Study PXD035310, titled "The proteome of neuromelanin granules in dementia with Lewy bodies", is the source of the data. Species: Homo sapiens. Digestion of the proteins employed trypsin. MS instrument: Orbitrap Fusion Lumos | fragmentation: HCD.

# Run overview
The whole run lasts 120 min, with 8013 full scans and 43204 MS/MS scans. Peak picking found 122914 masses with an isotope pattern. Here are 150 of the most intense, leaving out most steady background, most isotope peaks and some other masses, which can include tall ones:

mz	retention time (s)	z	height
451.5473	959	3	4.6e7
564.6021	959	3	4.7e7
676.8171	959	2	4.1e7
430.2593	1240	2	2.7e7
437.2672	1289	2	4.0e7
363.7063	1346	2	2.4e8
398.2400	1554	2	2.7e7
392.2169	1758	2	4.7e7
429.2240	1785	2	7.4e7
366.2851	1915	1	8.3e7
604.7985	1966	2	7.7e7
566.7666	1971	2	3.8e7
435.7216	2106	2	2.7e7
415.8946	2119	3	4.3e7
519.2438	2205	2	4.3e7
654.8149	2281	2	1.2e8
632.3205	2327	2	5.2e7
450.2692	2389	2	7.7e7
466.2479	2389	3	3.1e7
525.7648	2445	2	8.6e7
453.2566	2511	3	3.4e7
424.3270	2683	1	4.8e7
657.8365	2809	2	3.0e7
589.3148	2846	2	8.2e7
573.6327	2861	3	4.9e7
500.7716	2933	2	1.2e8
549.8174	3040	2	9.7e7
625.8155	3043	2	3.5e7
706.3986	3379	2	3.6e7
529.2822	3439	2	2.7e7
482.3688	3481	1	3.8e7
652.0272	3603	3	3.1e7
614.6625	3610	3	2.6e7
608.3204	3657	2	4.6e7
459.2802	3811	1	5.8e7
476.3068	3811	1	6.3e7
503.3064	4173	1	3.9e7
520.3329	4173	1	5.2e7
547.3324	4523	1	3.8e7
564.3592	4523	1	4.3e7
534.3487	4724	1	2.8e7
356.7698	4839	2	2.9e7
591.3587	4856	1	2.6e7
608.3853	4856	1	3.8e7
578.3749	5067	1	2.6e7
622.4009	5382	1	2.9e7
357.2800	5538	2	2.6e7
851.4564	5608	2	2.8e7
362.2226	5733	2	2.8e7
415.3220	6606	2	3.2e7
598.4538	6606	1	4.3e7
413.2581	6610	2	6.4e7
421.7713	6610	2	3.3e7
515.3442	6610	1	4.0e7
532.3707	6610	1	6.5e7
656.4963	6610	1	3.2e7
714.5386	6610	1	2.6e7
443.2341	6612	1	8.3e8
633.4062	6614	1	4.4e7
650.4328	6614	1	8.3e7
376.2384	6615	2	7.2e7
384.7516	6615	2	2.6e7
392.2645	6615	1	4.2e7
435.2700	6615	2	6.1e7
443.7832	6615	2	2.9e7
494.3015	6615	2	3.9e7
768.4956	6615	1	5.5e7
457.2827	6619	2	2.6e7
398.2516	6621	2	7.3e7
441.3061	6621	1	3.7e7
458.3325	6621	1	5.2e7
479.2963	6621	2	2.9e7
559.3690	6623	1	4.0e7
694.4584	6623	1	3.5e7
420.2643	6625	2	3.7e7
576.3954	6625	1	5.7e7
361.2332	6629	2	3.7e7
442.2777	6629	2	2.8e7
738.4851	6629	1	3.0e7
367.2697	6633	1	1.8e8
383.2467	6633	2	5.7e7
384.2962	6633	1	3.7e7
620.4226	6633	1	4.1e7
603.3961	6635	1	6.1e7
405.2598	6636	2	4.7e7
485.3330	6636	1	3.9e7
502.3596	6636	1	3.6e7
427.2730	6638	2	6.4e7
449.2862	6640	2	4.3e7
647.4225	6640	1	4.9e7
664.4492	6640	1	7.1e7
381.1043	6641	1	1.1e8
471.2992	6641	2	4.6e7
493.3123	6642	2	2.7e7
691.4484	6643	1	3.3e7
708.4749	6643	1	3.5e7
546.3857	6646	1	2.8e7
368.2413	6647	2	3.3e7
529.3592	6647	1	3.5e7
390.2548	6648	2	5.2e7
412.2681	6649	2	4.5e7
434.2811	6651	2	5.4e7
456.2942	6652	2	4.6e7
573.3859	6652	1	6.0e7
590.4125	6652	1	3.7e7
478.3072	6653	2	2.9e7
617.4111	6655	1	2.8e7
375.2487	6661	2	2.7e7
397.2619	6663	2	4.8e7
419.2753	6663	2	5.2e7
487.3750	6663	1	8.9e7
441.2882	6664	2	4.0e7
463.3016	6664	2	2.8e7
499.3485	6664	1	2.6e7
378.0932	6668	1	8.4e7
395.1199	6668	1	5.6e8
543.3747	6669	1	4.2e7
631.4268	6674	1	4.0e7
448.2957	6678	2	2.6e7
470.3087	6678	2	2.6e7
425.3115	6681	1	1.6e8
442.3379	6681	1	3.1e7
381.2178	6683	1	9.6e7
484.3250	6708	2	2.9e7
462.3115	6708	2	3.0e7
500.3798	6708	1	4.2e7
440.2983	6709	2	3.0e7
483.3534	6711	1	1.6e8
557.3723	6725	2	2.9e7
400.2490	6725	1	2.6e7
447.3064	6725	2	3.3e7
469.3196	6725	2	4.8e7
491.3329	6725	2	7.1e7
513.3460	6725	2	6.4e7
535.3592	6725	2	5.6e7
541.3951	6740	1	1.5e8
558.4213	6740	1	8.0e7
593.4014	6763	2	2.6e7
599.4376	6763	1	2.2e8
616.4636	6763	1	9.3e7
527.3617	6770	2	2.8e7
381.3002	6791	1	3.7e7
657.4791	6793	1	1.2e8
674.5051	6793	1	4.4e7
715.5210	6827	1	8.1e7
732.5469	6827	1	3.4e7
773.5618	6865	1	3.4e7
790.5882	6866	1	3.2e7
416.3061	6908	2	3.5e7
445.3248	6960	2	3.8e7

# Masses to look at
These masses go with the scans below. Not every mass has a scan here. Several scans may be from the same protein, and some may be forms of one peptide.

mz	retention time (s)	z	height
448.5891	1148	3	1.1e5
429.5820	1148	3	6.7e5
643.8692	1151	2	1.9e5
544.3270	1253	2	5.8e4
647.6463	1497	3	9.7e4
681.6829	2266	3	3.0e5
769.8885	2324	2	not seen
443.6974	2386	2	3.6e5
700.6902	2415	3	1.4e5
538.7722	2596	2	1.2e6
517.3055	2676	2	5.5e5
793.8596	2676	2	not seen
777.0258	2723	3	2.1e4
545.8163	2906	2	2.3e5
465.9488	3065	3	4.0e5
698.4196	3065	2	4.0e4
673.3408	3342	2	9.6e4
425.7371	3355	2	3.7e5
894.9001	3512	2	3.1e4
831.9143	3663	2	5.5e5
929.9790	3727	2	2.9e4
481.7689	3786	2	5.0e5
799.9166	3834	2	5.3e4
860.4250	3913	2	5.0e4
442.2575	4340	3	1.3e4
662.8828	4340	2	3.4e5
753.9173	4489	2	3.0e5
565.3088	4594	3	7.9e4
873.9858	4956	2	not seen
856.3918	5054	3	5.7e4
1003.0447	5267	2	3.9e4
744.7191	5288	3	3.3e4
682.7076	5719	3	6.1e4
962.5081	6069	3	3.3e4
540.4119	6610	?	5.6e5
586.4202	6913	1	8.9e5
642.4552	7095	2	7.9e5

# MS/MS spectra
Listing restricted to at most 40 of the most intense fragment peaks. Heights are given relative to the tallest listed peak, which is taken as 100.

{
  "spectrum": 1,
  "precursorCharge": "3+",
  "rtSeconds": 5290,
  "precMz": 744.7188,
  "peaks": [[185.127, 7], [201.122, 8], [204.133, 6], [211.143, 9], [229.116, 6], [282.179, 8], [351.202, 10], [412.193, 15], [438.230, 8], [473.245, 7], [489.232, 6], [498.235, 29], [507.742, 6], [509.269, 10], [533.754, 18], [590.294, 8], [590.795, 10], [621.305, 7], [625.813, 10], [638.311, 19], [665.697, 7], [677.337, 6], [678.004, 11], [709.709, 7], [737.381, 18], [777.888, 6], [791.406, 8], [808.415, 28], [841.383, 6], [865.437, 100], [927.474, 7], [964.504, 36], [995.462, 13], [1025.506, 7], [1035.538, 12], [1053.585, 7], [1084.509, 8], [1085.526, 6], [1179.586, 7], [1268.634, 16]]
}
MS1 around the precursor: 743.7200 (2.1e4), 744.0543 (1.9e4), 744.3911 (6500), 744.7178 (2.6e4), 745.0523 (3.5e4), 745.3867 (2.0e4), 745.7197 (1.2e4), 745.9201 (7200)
Ion assignments: no ion series assigned
Candidate: unassigned

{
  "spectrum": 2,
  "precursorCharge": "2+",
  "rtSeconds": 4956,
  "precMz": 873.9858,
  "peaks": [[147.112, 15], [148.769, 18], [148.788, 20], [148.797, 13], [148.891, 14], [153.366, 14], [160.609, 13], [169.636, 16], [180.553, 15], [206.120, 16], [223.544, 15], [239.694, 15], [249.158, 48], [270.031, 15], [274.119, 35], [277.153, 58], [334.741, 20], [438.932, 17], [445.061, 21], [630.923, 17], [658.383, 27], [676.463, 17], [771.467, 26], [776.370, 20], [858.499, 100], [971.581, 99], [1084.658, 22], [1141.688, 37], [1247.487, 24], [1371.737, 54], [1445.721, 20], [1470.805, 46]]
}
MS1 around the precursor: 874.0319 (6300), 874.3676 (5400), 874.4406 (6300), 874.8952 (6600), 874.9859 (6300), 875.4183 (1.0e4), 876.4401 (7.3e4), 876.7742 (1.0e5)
Ion assignments:
147.112: y1
249.158: a2
277.153: b2
658.383: y5
771.467: y6
776.370: b7
858.499: y7
971.581: y8
1084.658: y9
1141.688: y10
1371.737: y12
1470.805: y13
Candidate: IYVDDGLISLQVK[+27.9949]QK (likely); or IYVDDGLISLQVKQK[+27.9949] (unlikely)
Source protein: Pyruvate kinase PKM (PKM, P14618)

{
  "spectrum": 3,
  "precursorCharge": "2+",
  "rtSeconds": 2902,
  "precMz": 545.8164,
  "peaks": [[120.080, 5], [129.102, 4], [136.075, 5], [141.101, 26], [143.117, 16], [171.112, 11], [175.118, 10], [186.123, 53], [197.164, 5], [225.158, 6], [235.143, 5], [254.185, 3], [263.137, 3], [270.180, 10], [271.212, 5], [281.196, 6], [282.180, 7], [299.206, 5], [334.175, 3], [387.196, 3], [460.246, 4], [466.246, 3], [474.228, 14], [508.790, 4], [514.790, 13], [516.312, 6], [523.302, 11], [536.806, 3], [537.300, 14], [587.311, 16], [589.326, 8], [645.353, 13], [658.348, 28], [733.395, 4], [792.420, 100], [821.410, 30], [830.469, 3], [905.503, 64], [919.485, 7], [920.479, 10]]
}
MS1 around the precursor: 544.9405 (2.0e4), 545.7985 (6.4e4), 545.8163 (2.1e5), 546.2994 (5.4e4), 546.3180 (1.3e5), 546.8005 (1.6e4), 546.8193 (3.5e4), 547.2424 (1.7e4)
Ion assignments:
120.080: immonium F
175.118: y1
186.123: b1
271.212: a2
281.196: b2-H2O
282.180: b2-NH3
299.206: b2
516.312: y4
536.806: precursor-H2O(2+)
537.300: precursor-NH3(2+)
645.353: y5
792.420: y6
905.503: y7
Candidate: [+57.0215]-KLFEELVR (likely); or K[+57.0215]LFEELVR (unlikely)
Source protein: a variant or close relative of Pyruvate kinase PKM (PKM, P14618)

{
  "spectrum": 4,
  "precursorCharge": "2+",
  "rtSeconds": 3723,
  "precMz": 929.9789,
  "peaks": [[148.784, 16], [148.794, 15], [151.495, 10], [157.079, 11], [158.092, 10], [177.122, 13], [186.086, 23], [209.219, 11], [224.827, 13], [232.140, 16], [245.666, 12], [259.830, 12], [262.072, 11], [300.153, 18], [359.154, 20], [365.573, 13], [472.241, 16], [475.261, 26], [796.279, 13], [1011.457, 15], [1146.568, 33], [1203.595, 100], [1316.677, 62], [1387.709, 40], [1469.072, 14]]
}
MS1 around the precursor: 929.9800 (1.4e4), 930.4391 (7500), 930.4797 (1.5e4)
Ion assignments:
158.092: y1-NH3
232.140: y2
300.153: int(LGE)
359.154: b4
472.241: b5
475.261: y4
1146.568: y10
1203.595: y11
1316.677: y12
1387.709: y13
Candidate: ASAELALGENSEVLK[+27.9949]SGR (possible)
Source protein: Aspartate aminotransferase, mitochondrial (GOT2, P00505), if the peptide is right

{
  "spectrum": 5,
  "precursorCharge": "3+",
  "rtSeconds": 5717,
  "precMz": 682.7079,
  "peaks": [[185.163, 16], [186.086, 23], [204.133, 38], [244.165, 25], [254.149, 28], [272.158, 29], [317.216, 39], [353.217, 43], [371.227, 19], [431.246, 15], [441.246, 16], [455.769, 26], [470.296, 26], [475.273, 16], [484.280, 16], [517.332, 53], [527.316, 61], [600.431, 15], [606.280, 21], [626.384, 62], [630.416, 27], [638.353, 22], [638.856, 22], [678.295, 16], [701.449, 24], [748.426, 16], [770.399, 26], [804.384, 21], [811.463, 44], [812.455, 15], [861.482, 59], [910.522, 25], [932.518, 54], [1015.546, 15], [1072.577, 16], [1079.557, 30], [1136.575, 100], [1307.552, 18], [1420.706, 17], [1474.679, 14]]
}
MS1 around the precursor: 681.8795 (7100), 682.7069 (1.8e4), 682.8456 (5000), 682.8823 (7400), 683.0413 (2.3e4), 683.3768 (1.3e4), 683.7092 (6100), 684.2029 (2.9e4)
Ion assignments:
186.086: int(GQ)
204.133: y2
244.165: a2
254.149: b2-H2O
272.158: b2
317.216: y3
353.217: b3-H2O
371.227: b3
431.246: y8(2+)
470.296: b4
517.332: y5
527.316: b5
626.384: b6
630.416: y6
701.449: y7
811.463: b8
861.482: y8
932.518: y9
1072.577: y11-CH4SO
1079.557: y10
1136.575: y11
Candidate: [+57.0215]-ITVVGVGQVGM[+15.9949]AC[+57.0215]AISILGK (likely)
Source protein: L-lactate dehydrogenase B chain (LDHB, P07195), if the peptide is right

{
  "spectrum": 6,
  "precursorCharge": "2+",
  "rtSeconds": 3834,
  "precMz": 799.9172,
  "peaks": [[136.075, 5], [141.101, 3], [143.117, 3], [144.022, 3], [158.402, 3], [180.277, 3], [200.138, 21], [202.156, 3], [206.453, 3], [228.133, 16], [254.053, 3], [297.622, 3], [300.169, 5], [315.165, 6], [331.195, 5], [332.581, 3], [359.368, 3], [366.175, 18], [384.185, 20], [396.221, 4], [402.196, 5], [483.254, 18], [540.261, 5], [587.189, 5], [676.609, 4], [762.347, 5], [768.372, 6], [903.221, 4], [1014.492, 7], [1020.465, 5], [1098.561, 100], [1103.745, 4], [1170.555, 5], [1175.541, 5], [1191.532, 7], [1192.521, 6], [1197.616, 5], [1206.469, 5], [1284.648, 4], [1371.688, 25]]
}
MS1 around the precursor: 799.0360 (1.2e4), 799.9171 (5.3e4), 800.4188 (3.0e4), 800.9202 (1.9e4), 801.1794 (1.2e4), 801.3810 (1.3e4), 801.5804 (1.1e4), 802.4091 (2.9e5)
Ion assignments:
200.138: a2
228.133: b2
315.165: b3
331.195: y3
384.185: b4-H2O
402.196: b4
483.254: b5-H2O
540.261: int(PEIAE)
1098.561: y10
1197.616: y11
1284.648: y12
1371.688: y13
Candidate: [+57.0215]-GLSSVPEIAEVEPSK (possible)
Source protein: Microtubule-associated protein 2 (MAP2, P11137), if the peptide is right

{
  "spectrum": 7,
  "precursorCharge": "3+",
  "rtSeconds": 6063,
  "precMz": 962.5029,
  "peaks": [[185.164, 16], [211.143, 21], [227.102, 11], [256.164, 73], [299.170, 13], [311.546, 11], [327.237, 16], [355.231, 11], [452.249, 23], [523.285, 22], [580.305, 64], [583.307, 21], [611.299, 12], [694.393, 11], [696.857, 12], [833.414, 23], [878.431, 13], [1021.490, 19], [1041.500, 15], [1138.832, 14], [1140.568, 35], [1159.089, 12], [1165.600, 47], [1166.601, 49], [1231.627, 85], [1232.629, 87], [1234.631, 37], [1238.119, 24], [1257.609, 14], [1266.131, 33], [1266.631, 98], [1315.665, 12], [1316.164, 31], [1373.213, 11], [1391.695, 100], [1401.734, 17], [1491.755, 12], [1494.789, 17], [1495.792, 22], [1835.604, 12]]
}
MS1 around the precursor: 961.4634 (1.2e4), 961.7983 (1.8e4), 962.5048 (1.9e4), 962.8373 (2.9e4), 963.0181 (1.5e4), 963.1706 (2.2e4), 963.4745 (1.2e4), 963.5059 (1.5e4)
Ion assignments:
256.164: b3
327.237: a4
355.231: b4
583.307: y11(2+)
611.299: y5
1165.600: y11
1166.601: y11 isotope
1257.609: y24-NH3(2+)
1266.131: y24(2+)
1315.665: y25(2+)
1316.164: y25(2+) isotope
1391.695: y13
1494.789: b15
1495.792: b15 isotope
Candidate: AALVGGTTM[+15.9949]IIDHVVPEPGSSLLTSFEK (possible)
Source protein: Dihydropyrimidinase-related protein 1 (CRMP1, Q14194), if the peptide is right

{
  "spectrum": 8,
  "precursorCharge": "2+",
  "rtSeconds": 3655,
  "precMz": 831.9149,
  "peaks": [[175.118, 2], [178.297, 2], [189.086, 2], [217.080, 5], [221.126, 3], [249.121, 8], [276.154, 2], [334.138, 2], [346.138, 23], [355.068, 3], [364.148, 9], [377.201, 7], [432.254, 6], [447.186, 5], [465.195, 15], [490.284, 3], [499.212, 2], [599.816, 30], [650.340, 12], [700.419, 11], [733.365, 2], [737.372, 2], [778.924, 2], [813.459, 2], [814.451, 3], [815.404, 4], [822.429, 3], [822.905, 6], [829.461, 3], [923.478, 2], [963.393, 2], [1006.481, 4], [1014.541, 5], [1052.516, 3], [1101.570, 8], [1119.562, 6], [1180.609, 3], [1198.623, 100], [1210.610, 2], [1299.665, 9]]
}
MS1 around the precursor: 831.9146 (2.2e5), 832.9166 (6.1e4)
Ion assignments:
189.086: a2
217.080: b2
221.126: int(TF-CO)
249.121: int(TF)
276.154: y2
346.138: b3-H2O
364.148: b3
377.201: y3
447.186: b4-H2O
465.195: b4
490.284: y4
499.212: int(PSGQE)
599.816: y11(2+)
650.340: y12(2+)
700.419: y6
822.905: precursor-H2O(2+)
829.461: y7
963.393: b9
1014.541: y9
1101.570: y10
1180.609: y11-H2O
1198.623: y11
1299.665: y12
Candidate: DTFTPSGQEPILTEK (confident)
Source protein: Microtubule-associated protein 2 (MAP2, P11137)

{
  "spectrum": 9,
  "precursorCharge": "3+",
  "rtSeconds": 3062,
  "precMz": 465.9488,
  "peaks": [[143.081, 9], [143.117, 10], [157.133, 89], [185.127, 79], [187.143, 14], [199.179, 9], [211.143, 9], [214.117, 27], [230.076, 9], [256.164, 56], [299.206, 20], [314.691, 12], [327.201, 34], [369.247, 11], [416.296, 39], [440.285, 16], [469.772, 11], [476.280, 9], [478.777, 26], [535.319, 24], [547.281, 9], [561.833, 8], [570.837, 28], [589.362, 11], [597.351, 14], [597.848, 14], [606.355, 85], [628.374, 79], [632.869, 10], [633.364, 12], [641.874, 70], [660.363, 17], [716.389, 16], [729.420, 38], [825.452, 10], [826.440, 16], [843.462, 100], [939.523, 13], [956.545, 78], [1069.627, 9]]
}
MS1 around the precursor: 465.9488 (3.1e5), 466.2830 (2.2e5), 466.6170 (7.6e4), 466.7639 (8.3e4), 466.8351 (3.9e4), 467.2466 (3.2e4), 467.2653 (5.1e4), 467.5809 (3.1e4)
Ion assignments:
143.081: int(AA)
157.133: a2
185.127: b2
214.117: int(AAA)
256.164: b3
299.206: a4
314.691: y5(2+)
327.201: b4
369.247: int(AAIL)
416.296: y3
440.285: b5
469.772: y8-H2O(2+)
478.777: y8(2+)
535.319: y9(2+)
561.833: y10-H2O(2+)
570.837: y10(2+)
597.351: y11-H2O(2+)
597.848: y11-NH3(2+)
606.355: y11(2+)
628.374: y5
632.869: y12-H2O(2+)
633.364: y12-NH3(2+)
641.874: y12(2+)
729.420: y6
825.452: y7-H2O
826.440: y7-NH3
843.462: y7
939.523: y8-NH3
956.545: y8
1069.627: y9
Candidate: IAAAILNTPDLRK (confident)
Source protein: Aspartate aminotransferase, mitochondrial (GOT2, P00505)

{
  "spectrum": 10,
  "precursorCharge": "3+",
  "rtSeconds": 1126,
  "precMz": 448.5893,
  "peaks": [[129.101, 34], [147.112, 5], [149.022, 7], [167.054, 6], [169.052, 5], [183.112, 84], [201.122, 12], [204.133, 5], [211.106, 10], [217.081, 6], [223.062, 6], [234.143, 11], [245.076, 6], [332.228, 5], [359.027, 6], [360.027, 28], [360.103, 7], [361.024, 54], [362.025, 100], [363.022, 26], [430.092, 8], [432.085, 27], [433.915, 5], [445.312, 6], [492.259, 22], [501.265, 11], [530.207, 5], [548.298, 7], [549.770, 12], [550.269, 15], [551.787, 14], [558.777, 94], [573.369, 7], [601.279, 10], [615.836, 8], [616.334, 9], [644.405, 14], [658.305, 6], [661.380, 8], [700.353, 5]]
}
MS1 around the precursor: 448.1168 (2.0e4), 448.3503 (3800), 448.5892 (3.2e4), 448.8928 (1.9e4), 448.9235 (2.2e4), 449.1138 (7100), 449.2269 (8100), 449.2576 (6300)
Ion assignments:
129.101: y1-H2O
147.112: y1
332.228: y2
445.312: y3
551.787: y9(2+)
573.369: y4
601.279: b5
615.836: y10(2+)
616.334: y10(2+) isotope
644.405: y5
700.353: b6
Candidate: LKDDEVAQLK[+57.0215]K (possible)
Source protein: L-lactate dehydrogenase B chain (LDHB, P07195), if the peptide is right

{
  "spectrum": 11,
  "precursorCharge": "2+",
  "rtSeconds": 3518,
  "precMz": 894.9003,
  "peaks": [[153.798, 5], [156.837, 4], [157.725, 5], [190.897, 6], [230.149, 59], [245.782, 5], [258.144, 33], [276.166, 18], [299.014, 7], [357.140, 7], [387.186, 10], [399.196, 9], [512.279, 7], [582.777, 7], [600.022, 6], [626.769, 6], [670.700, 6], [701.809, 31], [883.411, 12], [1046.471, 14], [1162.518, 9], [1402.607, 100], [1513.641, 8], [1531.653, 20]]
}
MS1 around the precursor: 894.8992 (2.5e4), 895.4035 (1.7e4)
Ion assignments:
230.149: a2
258.144: b2
276.166: y2
357.140: int(PGSD)
387.186: b3
701.809: y12(2+)
883.411: y7
1046.471: y8
1402.607: y12
1513.641: b13
1531.653: y13
Candidate: [+57.0215]-SIEPGSDYYELSDTR (unlikely)
Source protein: Microtubule-associated protein 2 (MAP2, P11137), if the peptide is right

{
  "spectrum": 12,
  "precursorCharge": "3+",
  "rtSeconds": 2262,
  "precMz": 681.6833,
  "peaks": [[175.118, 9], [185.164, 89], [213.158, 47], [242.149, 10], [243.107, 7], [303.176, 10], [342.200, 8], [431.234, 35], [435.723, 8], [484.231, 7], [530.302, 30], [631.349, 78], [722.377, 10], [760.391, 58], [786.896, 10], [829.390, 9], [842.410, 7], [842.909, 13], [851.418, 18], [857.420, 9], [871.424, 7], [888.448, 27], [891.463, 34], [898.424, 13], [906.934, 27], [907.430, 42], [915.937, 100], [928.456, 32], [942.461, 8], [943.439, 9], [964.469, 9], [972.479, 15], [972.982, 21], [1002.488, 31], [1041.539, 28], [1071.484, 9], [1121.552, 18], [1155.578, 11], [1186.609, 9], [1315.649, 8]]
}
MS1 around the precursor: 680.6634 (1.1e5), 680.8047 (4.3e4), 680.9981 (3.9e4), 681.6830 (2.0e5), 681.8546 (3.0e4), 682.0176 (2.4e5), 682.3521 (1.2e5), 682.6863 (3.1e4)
Ion assignments:
175.118: y1
185.164: a2
213.158: b2
243.107: int(NQ)
303.176: y2
342.200: b3
431.234: y3
435.723: y7-H2O(2+)
530.302: y4
631.349: y5
722.377: y12(2+)
760.391: y6
786.896: y13(2+)
842.410: y14-H2O(2+)
842.909: y14-NH3(2+)
851.418: y14(2+)
857.420: b7
871.424: y7-NH3
888.448: y7
906.934: y15-H2O(2+)
907.430: y15-NH3(2+)
915.937: y15(2+)
928.456: b8
972.479: y16(2+)
972.982: y16(2+) isotope
1002.488: y8
1041.539: b9
1155.578: b10
1186.609: y10
1315.649: y11
Candidate: VLEEEKEAINQETVQQR (confident)
Source protein: Microtubule-associated protein 2 (MAP2, P11137)

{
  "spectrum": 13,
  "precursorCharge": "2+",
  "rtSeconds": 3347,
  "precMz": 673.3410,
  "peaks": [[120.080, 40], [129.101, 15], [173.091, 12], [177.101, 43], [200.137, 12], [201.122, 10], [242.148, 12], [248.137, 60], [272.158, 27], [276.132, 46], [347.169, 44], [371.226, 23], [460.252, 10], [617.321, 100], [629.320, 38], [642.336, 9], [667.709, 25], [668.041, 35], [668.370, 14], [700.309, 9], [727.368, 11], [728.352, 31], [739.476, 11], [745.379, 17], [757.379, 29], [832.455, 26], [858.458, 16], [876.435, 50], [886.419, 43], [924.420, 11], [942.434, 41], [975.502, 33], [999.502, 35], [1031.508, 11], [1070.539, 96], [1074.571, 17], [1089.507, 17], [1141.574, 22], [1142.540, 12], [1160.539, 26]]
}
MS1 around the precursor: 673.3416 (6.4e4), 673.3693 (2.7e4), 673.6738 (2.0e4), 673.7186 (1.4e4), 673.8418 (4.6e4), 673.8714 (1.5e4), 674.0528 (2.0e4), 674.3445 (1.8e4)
Ion assignments:
120.080: immonium F
177.101: a1
248.137: a2
276.132: b2
347.169: b3
460.252: b4
629.320: y5
757.379: y6
886.419: y7
999.502: y8
1070.539: y9
1141.574: y10
Candidate: [+57.0215]-FAALEQPEVER (probable)
Source protein: Microtubule-associated protein 2 (MAP2, P11137)

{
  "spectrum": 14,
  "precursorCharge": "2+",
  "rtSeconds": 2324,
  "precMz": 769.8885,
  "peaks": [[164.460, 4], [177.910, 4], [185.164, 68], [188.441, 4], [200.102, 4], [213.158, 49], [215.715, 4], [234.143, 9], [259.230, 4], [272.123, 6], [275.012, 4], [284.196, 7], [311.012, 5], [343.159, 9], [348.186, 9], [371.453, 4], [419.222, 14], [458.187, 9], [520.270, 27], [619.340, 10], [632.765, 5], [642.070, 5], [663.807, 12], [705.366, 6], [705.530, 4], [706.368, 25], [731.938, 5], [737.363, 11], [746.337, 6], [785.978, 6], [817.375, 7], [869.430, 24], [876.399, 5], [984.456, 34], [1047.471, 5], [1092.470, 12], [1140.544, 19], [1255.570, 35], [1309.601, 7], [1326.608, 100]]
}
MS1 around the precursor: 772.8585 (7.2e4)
Ion assignments:
185.164: a2
213.158: b2
234.143: y2
272.123: int(DK[+27.9949])
284.196: b3
343.159: int(ADK[+27.9949])
348.186: y3
419.222: y4
458.187: int(ADK[+27.9949]D)
520.270: y5
619.340: y6
663.807: y12(2+)
706.368: y7
869.430: y8
984.456: y9
1140.544: y10
1255.570: y11
1326.608: y12
Candidate: IVADK[+27.9949]DYSVTANSK (probable)
Source protein: L-lactate dehydrogenase B chain (LDHB, P07195)

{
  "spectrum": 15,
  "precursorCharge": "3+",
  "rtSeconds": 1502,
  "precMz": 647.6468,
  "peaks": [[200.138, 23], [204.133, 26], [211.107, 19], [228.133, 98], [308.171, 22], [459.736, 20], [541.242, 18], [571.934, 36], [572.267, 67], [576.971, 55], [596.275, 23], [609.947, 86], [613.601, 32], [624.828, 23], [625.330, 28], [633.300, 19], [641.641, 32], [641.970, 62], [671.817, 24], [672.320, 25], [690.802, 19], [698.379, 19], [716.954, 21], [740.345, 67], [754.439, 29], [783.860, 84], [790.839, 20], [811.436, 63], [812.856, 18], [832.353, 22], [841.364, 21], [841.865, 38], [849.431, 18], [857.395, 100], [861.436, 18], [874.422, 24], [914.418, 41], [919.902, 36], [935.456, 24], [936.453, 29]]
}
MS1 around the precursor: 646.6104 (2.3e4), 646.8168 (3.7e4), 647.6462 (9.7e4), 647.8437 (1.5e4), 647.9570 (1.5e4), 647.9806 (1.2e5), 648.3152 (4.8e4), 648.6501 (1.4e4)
Ion assignments:
200.138: a2
211.107: b2-NH3
228.133: b2
571.934: y14(3+)
572.267: y14(3+) isotope
609.947: y15(3+)
641.641: precursor-H2O(3+)
641.970: precursor-NH3(3+)
671.817: y11(2+)
672.320: y11(2+) isotope
690.802: b11(2+)
698.379: y6
740.345: y12(2+)
783.860: y13(2+)
790.839: b13(2+)
832.353: b14-H2O(2+)
841.364: b14(2+)
841.865: b14(2+) isotope
857.395: y14(2+)
861.436: y7
914.418: y15(2+)
Candidate: LNFSHGTH[+57.0215]EYHAETIK (possible); or LNFSHGTHE[+57.0215]YHAETIK (unlikely)
Source protein: Pyruvate kinase PKM (PKM, P14618), if the peptide is right

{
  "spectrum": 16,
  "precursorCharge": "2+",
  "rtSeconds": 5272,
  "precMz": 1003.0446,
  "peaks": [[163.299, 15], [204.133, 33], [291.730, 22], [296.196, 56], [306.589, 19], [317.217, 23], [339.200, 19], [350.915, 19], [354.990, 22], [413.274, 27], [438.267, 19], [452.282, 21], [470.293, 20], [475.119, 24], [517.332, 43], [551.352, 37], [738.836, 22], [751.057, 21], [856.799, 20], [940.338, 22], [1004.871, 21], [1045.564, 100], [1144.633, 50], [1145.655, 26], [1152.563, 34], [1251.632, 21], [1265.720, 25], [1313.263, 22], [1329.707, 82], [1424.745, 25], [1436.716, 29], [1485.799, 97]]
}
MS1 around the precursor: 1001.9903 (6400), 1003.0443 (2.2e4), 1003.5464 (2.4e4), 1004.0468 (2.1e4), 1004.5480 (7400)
Ion assignments:
204.133: y2
296.196: b3-H2O
317.217: y3
413.274: b4
452.282: b5-H2O
470.293: b5
517.332: y5
551.352: b6-H2O
1152.563: y11
1251.632: y12
1436.716: y14
Candidate: ITVVGVGQVGM[+31.9898]AC[+57.0215]AISILGK (possible)
Source protein: L-lactate dehydrogenase B chain (LDHB, P07195), if the peptide is right

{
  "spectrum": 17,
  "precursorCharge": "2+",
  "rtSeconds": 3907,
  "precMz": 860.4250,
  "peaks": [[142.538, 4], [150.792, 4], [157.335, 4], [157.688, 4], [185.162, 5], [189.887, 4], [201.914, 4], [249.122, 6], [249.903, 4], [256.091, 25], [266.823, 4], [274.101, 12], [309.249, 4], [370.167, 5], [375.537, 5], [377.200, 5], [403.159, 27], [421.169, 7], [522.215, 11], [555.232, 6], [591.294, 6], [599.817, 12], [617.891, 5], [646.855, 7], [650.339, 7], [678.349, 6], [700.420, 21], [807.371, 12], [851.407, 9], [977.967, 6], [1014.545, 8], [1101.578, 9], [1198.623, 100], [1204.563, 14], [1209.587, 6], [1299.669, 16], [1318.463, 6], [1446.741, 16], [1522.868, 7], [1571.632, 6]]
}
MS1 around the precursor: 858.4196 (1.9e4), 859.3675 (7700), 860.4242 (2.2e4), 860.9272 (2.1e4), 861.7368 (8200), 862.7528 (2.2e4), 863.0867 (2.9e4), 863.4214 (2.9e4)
Against scan 8, the neutral mass is about 57.02 Da heavier. Shared peaks include that scan's y3, y6, y9, y10, y11, y11(2+), y12 and y12(2+). Shifted by that mass: that scan's b2 to 274.101, b3 to 421.169, b4 to 522.215.
Ion assignments:
249.122: int(TF)
256.091: b2-H2O
274.101: b2
370.167: int(PSGQ)
377.200: y3
403.159: b3-H2O
421.169: b3
522.215: b4
599.817: y11(2+)
650.339: y12(2+)
700.420: y6
851.407: precursor-H2O(2+)
1014.545: y9
1101.578: y10
1198.623: y11
1299.669: y12
1446.741: y13
Candidate: [+57.0215]-DTFTPSGQEPILTEK (possible); or D[+57.0215]TFTPSGQEPILTEK (unlikely)
Source protein: Microtubule-associated protein 2 (MAP2, P11137), if the peptide is right

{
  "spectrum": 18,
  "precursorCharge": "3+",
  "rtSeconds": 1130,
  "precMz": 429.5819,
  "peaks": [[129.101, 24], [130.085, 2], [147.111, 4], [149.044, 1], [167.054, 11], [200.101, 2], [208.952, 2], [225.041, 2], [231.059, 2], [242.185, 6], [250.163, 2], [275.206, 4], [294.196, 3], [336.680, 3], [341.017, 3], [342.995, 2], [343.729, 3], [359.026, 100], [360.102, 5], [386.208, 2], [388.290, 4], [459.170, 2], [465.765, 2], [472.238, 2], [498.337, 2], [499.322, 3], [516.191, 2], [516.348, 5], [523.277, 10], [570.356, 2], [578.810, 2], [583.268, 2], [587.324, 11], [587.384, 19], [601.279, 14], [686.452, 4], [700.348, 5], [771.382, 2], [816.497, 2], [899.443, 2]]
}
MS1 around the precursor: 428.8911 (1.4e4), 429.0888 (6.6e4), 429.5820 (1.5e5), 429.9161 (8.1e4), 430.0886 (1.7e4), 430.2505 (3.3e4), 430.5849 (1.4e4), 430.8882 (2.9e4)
Ion assignments:
129.101: y1-H2O
130.085: y1-NH3
147.111: y1
242.185: b2
250.163: y4-NH3(2+)
275.206: y2
294.196: y5(2+)
343.729: y6(2+)
360.102: int(DDE)
388.290: y3
459.170: int(DDEV)
465.765: y8(2+)
472.238: b4
498.337: y4-H2O
499.322: y4-NH3
516.348: y4
523.277: y9(2+)
570.356: y5-NH3
578.810: y10-NH3(2+)
583.268: b5-H2O
587.324: y10(2+)
587.384: y5
601.279: b5
686.452: y6
700.348: b6
771.382: b7
899.443: b8
Candidate: LKDDEVAQLKK (confident)
Source protein: L-lactate dehydrogenase B chain (LDHB, P07195)

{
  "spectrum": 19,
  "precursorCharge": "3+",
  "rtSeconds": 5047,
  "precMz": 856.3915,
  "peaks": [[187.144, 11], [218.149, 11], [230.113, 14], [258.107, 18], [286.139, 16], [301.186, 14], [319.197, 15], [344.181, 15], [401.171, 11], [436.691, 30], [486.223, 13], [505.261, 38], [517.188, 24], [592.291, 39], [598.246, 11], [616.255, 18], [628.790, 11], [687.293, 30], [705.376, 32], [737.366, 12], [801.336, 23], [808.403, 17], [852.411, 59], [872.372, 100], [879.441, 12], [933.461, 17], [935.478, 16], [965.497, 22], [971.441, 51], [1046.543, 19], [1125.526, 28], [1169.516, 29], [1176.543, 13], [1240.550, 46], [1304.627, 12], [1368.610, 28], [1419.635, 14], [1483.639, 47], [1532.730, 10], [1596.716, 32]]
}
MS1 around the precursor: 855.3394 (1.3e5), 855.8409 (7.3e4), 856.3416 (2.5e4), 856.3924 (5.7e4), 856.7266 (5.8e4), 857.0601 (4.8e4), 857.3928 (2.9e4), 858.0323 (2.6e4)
Ion assignments:
218.149: y2
230.113: a2
258.107: b2
286.139: int(DVA)
301.186: y3-H2O
319.197: y3
505.261: y5
517.188: b5
592.291: y6
598.246: b6-H2O
616.255: b6
687.293: b7
705.376: y7
801.336: b8
852.411: y8
872.372: b9
965.497: y9
971.441: b10
1125.526: y10
1240.550: y11
1368.610: y13
1419.635: y14-CH4SO
1483.639: y14
1532.730: y15-CH4SO
1596.716: y15
Candidate: AE[+57.0215]GSDVANAVLDGADC[+57.0215]IM[+15.9949]LSGETAK (unlikely); or [+57.0215]-AEGSDVANAVLDGADC[+57.0215]IM[+15.9949]LSGETAK (unlikely); or AEGSD[+57.0215]VANAVLDGADC[+57.0215]IM[+15.9949]LSGETAK (unlikely)
Source protein: Pyruvate kinase PKM (PKM, P14618), if the peptide is right

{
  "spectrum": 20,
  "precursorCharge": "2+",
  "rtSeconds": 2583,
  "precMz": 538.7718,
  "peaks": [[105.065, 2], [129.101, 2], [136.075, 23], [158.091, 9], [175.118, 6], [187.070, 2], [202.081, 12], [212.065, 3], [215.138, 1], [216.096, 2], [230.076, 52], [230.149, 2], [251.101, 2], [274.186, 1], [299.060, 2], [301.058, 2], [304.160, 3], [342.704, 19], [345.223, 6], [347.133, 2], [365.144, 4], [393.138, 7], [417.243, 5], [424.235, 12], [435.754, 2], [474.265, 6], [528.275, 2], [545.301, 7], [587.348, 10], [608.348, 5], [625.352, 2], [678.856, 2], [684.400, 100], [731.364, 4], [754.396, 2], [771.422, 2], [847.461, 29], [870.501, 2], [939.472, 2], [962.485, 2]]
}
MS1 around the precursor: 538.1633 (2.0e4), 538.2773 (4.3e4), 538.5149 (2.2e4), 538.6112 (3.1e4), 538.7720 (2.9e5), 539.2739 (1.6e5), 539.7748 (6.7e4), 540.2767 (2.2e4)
Ion assignments:
136.075: immonium Y
158.091: y1-NH3
175.118: y1
202.081: a2
212.065: b2-H2O
230.076: b2
274.186: y2
342.704: y6(2+)
345.223: y3
365.144: a3
393.138: b3
424.235: y7(2+)
474.265: y4
587.348: y5
684.400: y6
847.461: y7
962.485: y8
Candidate: [+57.0215]-GDYPLEAVR (probable)
Source protein: Pyruvate kinase PKM (PKM, P14618)

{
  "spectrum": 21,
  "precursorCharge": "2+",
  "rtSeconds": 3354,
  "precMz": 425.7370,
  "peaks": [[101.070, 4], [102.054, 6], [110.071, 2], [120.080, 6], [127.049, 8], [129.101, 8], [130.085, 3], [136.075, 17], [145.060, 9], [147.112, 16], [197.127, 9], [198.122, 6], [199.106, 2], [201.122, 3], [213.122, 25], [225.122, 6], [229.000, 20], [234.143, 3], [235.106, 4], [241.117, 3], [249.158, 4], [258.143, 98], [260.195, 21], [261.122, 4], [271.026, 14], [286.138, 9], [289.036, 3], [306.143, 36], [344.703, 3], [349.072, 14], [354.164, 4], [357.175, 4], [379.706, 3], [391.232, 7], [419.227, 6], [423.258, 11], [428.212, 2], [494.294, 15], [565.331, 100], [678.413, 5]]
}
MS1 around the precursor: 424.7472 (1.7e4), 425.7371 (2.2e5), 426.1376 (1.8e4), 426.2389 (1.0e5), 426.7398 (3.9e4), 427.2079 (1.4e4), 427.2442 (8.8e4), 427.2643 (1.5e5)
Ion assignments:
129.101: y1-H2O
130.085: y1-NH3
136.075: immonium Y
145.060: a1
147.112: y1
235.106: int(AY)
258.143: a2
260.195: y2
286.138: b2
306.143: int(AAY)
357.175: b3
419.227: int(IAAY)
423.258: y3
428.212: b4
494.294: y4
565.331: y5
678.413: y6
Candidate: [+57.0215]-DIAAYIK (likely); or D[+57.0215]IAAYIK (unlikely)
Source protein: Dynein light chain 2, cytoplasmic (DYNLL2, Q96FJ2)

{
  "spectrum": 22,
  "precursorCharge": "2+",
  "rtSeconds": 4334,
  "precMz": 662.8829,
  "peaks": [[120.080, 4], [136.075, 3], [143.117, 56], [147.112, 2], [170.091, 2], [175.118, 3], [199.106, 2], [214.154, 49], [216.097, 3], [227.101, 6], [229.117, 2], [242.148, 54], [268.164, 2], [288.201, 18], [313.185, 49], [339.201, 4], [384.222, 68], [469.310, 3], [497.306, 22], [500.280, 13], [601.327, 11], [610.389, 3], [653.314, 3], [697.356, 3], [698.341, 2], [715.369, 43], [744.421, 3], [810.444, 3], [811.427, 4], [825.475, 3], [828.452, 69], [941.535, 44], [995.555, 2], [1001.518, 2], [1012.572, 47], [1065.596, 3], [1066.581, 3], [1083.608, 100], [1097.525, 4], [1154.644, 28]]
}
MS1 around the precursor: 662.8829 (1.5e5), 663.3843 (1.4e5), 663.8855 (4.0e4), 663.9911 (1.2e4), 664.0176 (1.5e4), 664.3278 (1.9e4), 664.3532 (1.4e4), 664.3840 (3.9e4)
Ion assignments:
143.117: a1
175.118: y1
199.106: int(TP)
214.154: a2
216.097: int(NT)
229.117: int(DL)
242.148: b2
288.201: y2
313.185: b3
384.222: b4
469.310: a5
497.306: b5
500.280: y4
601.327: y5
610.389: b6
697.356: y6-H2O
698.341: y6-NH3
715.369: y6
810.444: y7-H2O
811.427: y7-NH3
825.475: b8
828.452: y7
941.535: y8
995.555: y9-NH3
1012.572: y9
1065.596: y10-H2O
1066.581: y10-NH3
1083.608: y10
1154.644: y11
Candidate: [+57.0215]-IAAAILNTPDLR (probable)
Source protein: Aspartate aminotransferase, mitochondrial (GOT2, P00505)

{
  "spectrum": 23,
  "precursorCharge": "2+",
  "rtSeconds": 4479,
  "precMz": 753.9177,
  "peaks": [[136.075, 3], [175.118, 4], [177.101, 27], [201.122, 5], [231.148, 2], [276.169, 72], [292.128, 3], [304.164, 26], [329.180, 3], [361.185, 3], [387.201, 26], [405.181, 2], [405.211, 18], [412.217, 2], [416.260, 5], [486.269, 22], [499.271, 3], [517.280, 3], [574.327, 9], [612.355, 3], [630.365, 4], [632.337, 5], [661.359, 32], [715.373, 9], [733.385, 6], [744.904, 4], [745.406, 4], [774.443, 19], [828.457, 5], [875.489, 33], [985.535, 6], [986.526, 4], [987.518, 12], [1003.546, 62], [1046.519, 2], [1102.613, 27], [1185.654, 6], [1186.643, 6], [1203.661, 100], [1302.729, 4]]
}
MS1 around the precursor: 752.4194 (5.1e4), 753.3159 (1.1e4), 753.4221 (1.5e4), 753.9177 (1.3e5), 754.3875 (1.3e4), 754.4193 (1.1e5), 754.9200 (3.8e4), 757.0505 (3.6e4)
Ion assignments:
175.118: y1
177.101: a1
201.122: int(VT)
276.169: a2
304.164: b2
329.180: int(TVQ)
387.201: b3-H2O
405.211: b3
416.260: y4
486.269: b4-H2O
574.327: y6
632.337: b5
661.359: y7
715.373: b6-H2O
733.385: b6
744.904: precursor-H2O(2+)
745.406: precursor-NH3(2+)
774.443: y8
828.457: b7-H2O
875.489: y9
985.535: y10-H2O
986.526: y10-NH3
1003.546: y10
1102.613: y11
1185.654: y12-H2O
1186.643: y12-NH3
1203.661: y12
1302.729: y13
Candidate: [+57.0215]-FVTVQTISGTGALR (likely)
Source protein: Aspartate aminotransferase, mitochondrial (GOT2, P00505), if the peptide is right

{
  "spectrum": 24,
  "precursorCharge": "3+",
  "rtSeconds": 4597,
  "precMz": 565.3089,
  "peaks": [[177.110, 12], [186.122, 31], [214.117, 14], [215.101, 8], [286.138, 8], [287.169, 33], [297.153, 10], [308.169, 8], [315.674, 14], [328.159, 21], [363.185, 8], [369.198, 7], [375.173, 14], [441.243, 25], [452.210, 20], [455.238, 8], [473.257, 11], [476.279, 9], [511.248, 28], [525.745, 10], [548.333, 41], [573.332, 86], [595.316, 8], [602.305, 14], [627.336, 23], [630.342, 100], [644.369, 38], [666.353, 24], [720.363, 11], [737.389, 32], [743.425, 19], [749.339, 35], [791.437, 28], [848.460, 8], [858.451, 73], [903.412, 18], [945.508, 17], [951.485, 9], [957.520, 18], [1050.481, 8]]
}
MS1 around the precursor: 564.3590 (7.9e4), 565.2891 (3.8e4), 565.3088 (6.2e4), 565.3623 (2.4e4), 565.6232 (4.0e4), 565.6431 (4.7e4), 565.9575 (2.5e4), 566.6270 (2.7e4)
Ion assignments:
186.122: a2
214.117: b2
215.101: int(VD)
286.138: int(AVD)
297.153: int(PGAA)
315.674: y6(2+)
328.159: b3
363.185: y3
441.243: b4
511.248: int(PGAAVD)
595.316: b6
627.336: y13(2+)
630.342: y6
666.353: b7
720.363: b8-NH3
737.389: b8
743.425: y7
858.451: y8
951.485: b10
957.520: y9
Candidate: [+57.0215]-GVNLPGAAVDLPAVSEK (likely)
Source protein: Pyruvate kinase PKM (PKM, P14618), if the peptide is right

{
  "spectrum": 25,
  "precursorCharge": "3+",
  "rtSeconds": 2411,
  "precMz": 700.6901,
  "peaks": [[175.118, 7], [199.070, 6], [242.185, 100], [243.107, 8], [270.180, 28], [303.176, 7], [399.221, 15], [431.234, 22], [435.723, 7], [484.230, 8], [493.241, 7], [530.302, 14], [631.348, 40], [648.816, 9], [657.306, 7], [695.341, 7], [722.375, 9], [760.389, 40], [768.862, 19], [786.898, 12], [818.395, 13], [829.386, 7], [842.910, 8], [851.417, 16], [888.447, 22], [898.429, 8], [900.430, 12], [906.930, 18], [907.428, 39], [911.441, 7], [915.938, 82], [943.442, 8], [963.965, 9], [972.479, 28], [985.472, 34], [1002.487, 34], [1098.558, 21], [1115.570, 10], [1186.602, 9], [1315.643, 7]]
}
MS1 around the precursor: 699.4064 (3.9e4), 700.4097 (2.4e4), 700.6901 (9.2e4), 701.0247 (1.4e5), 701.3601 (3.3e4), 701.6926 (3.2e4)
Against scan 12, this peptide measures about 57.02 Da heavier. Shared peaks include scan 12's y8, y10, y11, y12(2+), y13(2+), y14(2+), y15(2+) and y16(2+). Moved by the same mass: that scan's b2 to 270.180, b3 to 399.221, b8 to 985.472, b9 to 1098.558.
Ion assignments:
175.118: y1
242.185: a2
243.107: int(NQ)
270.180: b2
303.176: y2
399.221: b3
431.234: y3
435.723: y7-H2O(2+)
493.241: b8(2+)
530.302: y4
631.348: y5
657.306: b5
722.375: y12(2+)
760.389: y6
786.898: y13(2+)
842.910: y14-NH3(2+)
851.417: y14(2+)
888.447: y7
906.930: y15-H2O(2+)
907.428: y15-NH3(2+)
915.938: y15(2+)
963.965: y16-NH3(2+)
972.479: y16(2+)
985.472: b8
1002.487: y8
1098.558: b9
1115.570: y9
1186.602: y10
1315.643: y11
Candidate: [+57.0215]-VLEEEKEAINQETVQQR (probable)
Source protein: Microtubule-associated protein 2 (MAP2, P11137)

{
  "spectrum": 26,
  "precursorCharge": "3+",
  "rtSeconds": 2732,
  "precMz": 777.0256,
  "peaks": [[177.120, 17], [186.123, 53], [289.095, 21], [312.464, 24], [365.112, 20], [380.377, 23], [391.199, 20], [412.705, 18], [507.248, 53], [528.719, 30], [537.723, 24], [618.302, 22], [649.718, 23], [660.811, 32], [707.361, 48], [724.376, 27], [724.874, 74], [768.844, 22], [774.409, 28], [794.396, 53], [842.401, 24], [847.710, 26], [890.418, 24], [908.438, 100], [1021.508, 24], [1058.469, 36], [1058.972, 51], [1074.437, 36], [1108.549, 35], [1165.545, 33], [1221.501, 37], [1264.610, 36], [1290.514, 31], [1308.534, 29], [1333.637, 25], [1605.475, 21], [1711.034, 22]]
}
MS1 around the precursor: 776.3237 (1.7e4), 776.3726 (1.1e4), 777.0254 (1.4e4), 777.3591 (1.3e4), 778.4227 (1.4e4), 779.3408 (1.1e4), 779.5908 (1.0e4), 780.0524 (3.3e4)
Ion assignments:
186.123: a2
507.248: y5
528.719: b10-H2O(2+)
537.723: b10(2+)
707.361: y7
794.396: y8
890.418: y9-H2O
908.438: y9
1021.508: y10
1058.469: y20(2+)
1058.972: y20(2+) isotope
1074.437: b10
1108.549: y11
1221.501: b11
1290.514: b12-H2O
1308.534: b12
Candidate: [+57.0215]-GVSGDRDENSFSLNSSISSSAR (unlikely)
Source protein: Microtubule-associated protein 2 (MAP2, P11137), if the peptide is right

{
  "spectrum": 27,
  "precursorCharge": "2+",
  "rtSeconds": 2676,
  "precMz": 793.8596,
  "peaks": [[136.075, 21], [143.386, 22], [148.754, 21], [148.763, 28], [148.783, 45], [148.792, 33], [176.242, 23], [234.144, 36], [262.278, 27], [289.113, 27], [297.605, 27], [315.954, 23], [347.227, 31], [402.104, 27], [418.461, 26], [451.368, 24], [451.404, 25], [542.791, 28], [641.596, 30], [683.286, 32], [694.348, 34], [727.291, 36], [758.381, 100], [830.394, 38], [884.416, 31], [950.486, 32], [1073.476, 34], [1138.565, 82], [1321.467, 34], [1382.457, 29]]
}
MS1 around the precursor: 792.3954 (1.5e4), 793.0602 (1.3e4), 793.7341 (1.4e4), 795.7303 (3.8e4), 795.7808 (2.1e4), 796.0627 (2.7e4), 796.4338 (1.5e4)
Ion assignments:
234.144: y2
289.113: b3
347.227: y3
950.486: y8
1138.565: y10
Candidate: SNSC[+57.0215]STFNNDILSK (probable)
Source protein: Nuclear receptor coactivator 7 (NCOA7, Q8NI08)

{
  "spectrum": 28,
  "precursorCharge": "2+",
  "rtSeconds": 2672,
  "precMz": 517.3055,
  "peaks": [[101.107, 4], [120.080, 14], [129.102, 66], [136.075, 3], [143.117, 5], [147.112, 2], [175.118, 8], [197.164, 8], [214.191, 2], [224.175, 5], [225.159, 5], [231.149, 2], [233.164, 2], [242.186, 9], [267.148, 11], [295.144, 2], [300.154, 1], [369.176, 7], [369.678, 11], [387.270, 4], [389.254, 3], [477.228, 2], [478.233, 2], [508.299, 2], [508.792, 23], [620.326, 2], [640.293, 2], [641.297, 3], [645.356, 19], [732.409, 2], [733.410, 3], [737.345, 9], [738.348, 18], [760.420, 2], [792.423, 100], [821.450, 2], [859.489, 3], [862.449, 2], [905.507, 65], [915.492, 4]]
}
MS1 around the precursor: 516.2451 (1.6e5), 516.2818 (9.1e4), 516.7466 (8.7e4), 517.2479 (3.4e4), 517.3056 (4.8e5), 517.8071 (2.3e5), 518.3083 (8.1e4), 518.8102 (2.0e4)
Ion assignments:
101.107: a1
120.080: immonium F
175.118: y1
214.191: a2
224.175: b2-H2O
225.159: b2-NH3
242.186: b2
387.270: y3
389.254: b3
508.299: precursor-H2O(2+)
508.792: precursor-NH3(2+)
645.356: y5
760.420: b6
792.423: y6
859.489: b7
905.507: y7
Candidate: KLFEELVR (confident)
Source protein: a variant or close relative of Pyruvate kinase PKM (PKM, P14618)

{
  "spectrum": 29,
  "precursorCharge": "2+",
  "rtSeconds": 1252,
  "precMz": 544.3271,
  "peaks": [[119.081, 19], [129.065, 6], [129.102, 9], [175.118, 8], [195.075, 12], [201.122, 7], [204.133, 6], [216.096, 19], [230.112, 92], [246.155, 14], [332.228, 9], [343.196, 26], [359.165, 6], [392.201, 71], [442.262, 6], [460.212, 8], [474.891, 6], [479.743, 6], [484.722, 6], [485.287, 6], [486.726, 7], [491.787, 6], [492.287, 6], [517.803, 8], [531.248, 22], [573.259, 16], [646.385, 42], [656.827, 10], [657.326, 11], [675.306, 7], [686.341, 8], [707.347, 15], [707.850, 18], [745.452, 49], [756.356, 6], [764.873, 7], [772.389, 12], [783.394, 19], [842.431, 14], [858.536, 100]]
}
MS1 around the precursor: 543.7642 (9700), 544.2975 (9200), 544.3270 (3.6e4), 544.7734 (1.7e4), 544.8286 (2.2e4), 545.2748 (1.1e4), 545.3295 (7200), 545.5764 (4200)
Ion assignments:
129.102: y1-H2O
230.112: b2
332.228: y2
343.196: b3
442.262: b4
485.287: y8-NH3(2+)
646.385: y5
745.452: y6
858.536: y7
Candidate: TQLVSNLK[+57.0215]K (possible); or TQLVSNLKK[+57.0215] (unlikely)
Source protein: Aspartate aminotransferase, mitochondrial (GOT2, P00505), if the peptide is right

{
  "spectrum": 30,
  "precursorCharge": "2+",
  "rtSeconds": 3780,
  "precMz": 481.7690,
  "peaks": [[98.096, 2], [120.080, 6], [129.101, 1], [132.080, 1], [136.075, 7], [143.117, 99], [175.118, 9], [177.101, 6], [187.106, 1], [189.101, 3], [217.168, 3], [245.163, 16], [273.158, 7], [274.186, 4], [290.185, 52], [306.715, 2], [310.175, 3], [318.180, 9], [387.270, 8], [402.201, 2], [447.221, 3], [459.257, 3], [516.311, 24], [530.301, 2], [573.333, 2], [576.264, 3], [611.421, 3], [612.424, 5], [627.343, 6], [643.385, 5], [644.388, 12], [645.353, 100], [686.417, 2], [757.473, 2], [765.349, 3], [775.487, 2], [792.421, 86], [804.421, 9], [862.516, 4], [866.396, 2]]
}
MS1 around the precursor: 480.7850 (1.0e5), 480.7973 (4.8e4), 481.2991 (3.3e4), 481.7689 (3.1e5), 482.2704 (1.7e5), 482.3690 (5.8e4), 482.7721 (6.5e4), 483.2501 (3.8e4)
Compared with scan 28, the neutral mass is about 71.07 Da lighter. Shared peaks include scan 28's y1, y3, y5 and y6. Moved by the same mass: scan 28's b3 to 318.180 (b2 here).
Ion assignments:
120.080: immonium F
143.117: a1
175.118: y1
274.186: y2
290.185: a2
318.180: b2
387.270: y3
447.221: b3
516.311: y4
576.264: b4
627.343: y5-H2O
645.353: y5
792.421: y6
Candidate: [+57.0215]-LFEELVR (probable)
Source protein: a variant or close relative of Pyruvate kinase PKM (PKM, P14618)

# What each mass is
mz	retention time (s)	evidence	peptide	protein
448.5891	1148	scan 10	LKDDEVAQLK[+57.0215]K (only a guess)	LDHB, if the peptide is right
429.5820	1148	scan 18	LKDDEVAQLKK	LDHB
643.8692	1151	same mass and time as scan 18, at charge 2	LKDDEVAQLKK	LDHB
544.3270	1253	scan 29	TQLVSNLK[+57.0215]K (uncertain)	GOT2, if the peptide is right
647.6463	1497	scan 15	LNFSHGTH[+57.0215]EYHAETIK (uncertain)	PKM, if the peptide is right
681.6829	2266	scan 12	VLEEEKEAINQETVQQR	MAP2
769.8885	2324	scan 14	IVADK[+27.9949]DYSVTANSK	LDHB
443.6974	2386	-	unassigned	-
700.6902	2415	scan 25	[+57.0215]-VLEEEKEAINQETVQQR	MAP2
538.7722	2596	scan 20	[+57.0215]-GDYPLEAVR	PKM
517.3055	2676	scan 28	KLFEELVR	a variant or close relative of PKM
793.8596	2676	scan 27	SNSC[+57.0215]STFNNDILSK	NCOA7
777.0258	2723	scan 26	[+57.0215]-GVSGDRDENSFSLNSSISSSAR (only a guess)	MAP2, if the peptide is right
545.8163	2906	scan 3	[+57.0215]-KLFEELVR (site uncertain)	a variant or close relative of PKM
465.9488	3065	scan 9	IAAAILNTPDLRK	GOT2
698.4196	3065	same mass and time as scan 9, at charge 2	IAAAILNTPDLRK	GOT2
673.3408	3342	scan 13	[+57.0215]-FAALEQPEVER	MAP2
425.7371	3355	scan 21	[+57.0215]-DIAAYIK (site uncertain)	DYNLL2
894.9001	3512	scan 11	[+57.0215]-SIEPGSDYYELSDTR (only a guess)	MAP2, if the peptide is right
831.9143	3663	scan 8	DTFTPSGQEPILTEK	MAP2
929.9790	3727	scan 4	ASAELALGENSEVLK[+27.9949]SGR (only a guess)	GOT2, if the peptide is right
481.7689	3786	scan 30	[+57.0215]-LFEELVR	a variant or close relative of PKM
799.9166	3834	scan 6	[+57.0215]-GLSSVPEIAEVEPSK (only a guess)	MAP2, if the peptide is right
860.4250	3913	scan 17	[+57.0215]-DTFTPSGQEPILTEK (uncertain)	MAP2, if the peptide is right
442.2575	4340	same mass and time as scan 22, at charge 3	[+57.0215]-IAAAILNTPDLR	GOT2
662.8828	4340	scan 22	[+57.0215]-IAAAILNTPDLR	GOT2
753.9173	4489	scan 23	[+57.0215]-FVTVQTISGTGALR (uncertain)	GOT2, if the peptide is right
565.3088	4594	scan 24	[+57.0215]-GVNLPGAAVDLPAVSEK (uncertain)	PKM, if the peptide is right
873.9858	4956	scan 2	IYVDDGLISLQVK[+27.9949]QK (site uncertain)	PKM
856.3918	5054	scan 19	AE[+57.0215]GSDVANAVLDGADC[+57.0215]IM[+15.9949]LSGETAK (only a guess)	PKM, if the peptide is right
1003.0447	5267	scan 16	ITVVGVGQVGM[+31.9898]AC[+57.0215]AISILGK (only a guess)	LDHB, if the peptide is right
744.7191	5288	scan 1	unassigned	-
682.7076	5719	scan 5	[+57.0215]-ITVVGVGQVGM[+15.9949]AC[+57.0215]AISILGK (uncertain)	LDHB, if the peptide is right
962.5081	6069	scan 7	AALVGGTTM[+15.9949]IIDHVVPEPGSSLLTSFEK (uncertain)	CRMP1, if the peptide is right
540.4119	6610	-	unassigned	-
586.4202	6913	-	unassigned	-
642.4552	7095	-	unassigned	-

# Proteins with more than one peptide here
- Scans 2, 3, 20, 28 and 30: 4 peptides of Pyruvate kinase PKM (PKM, P14618) or of its close relatives. Scans 15, 19 and 24 may belong here too.
- Scans 8, 12, 13 and 25: 3 peptides of Microtubule-associated protein 2 (MAP2, P11137). These scans cover residues 407-438 and 1311-1321 of its 1827 residues. Scans 6, 11, 17 and 26 may belong here too.
- Scans 9 and 22: 2 peptides of Aspartate aminotransferase, mitochondrial (GOT2, P00505). These scans cover residues 326-338 of its 430 residues. Scans 4, 23 and 29 may belong here too.
- Scans 14 and 18: 2 peptides of L-lactate dehydrogenase B chain (LDHB, P07195). These scans cover residues 78-91 and 309-319 of its 334 residues. Scans 5, 10 and 16 may belong here too.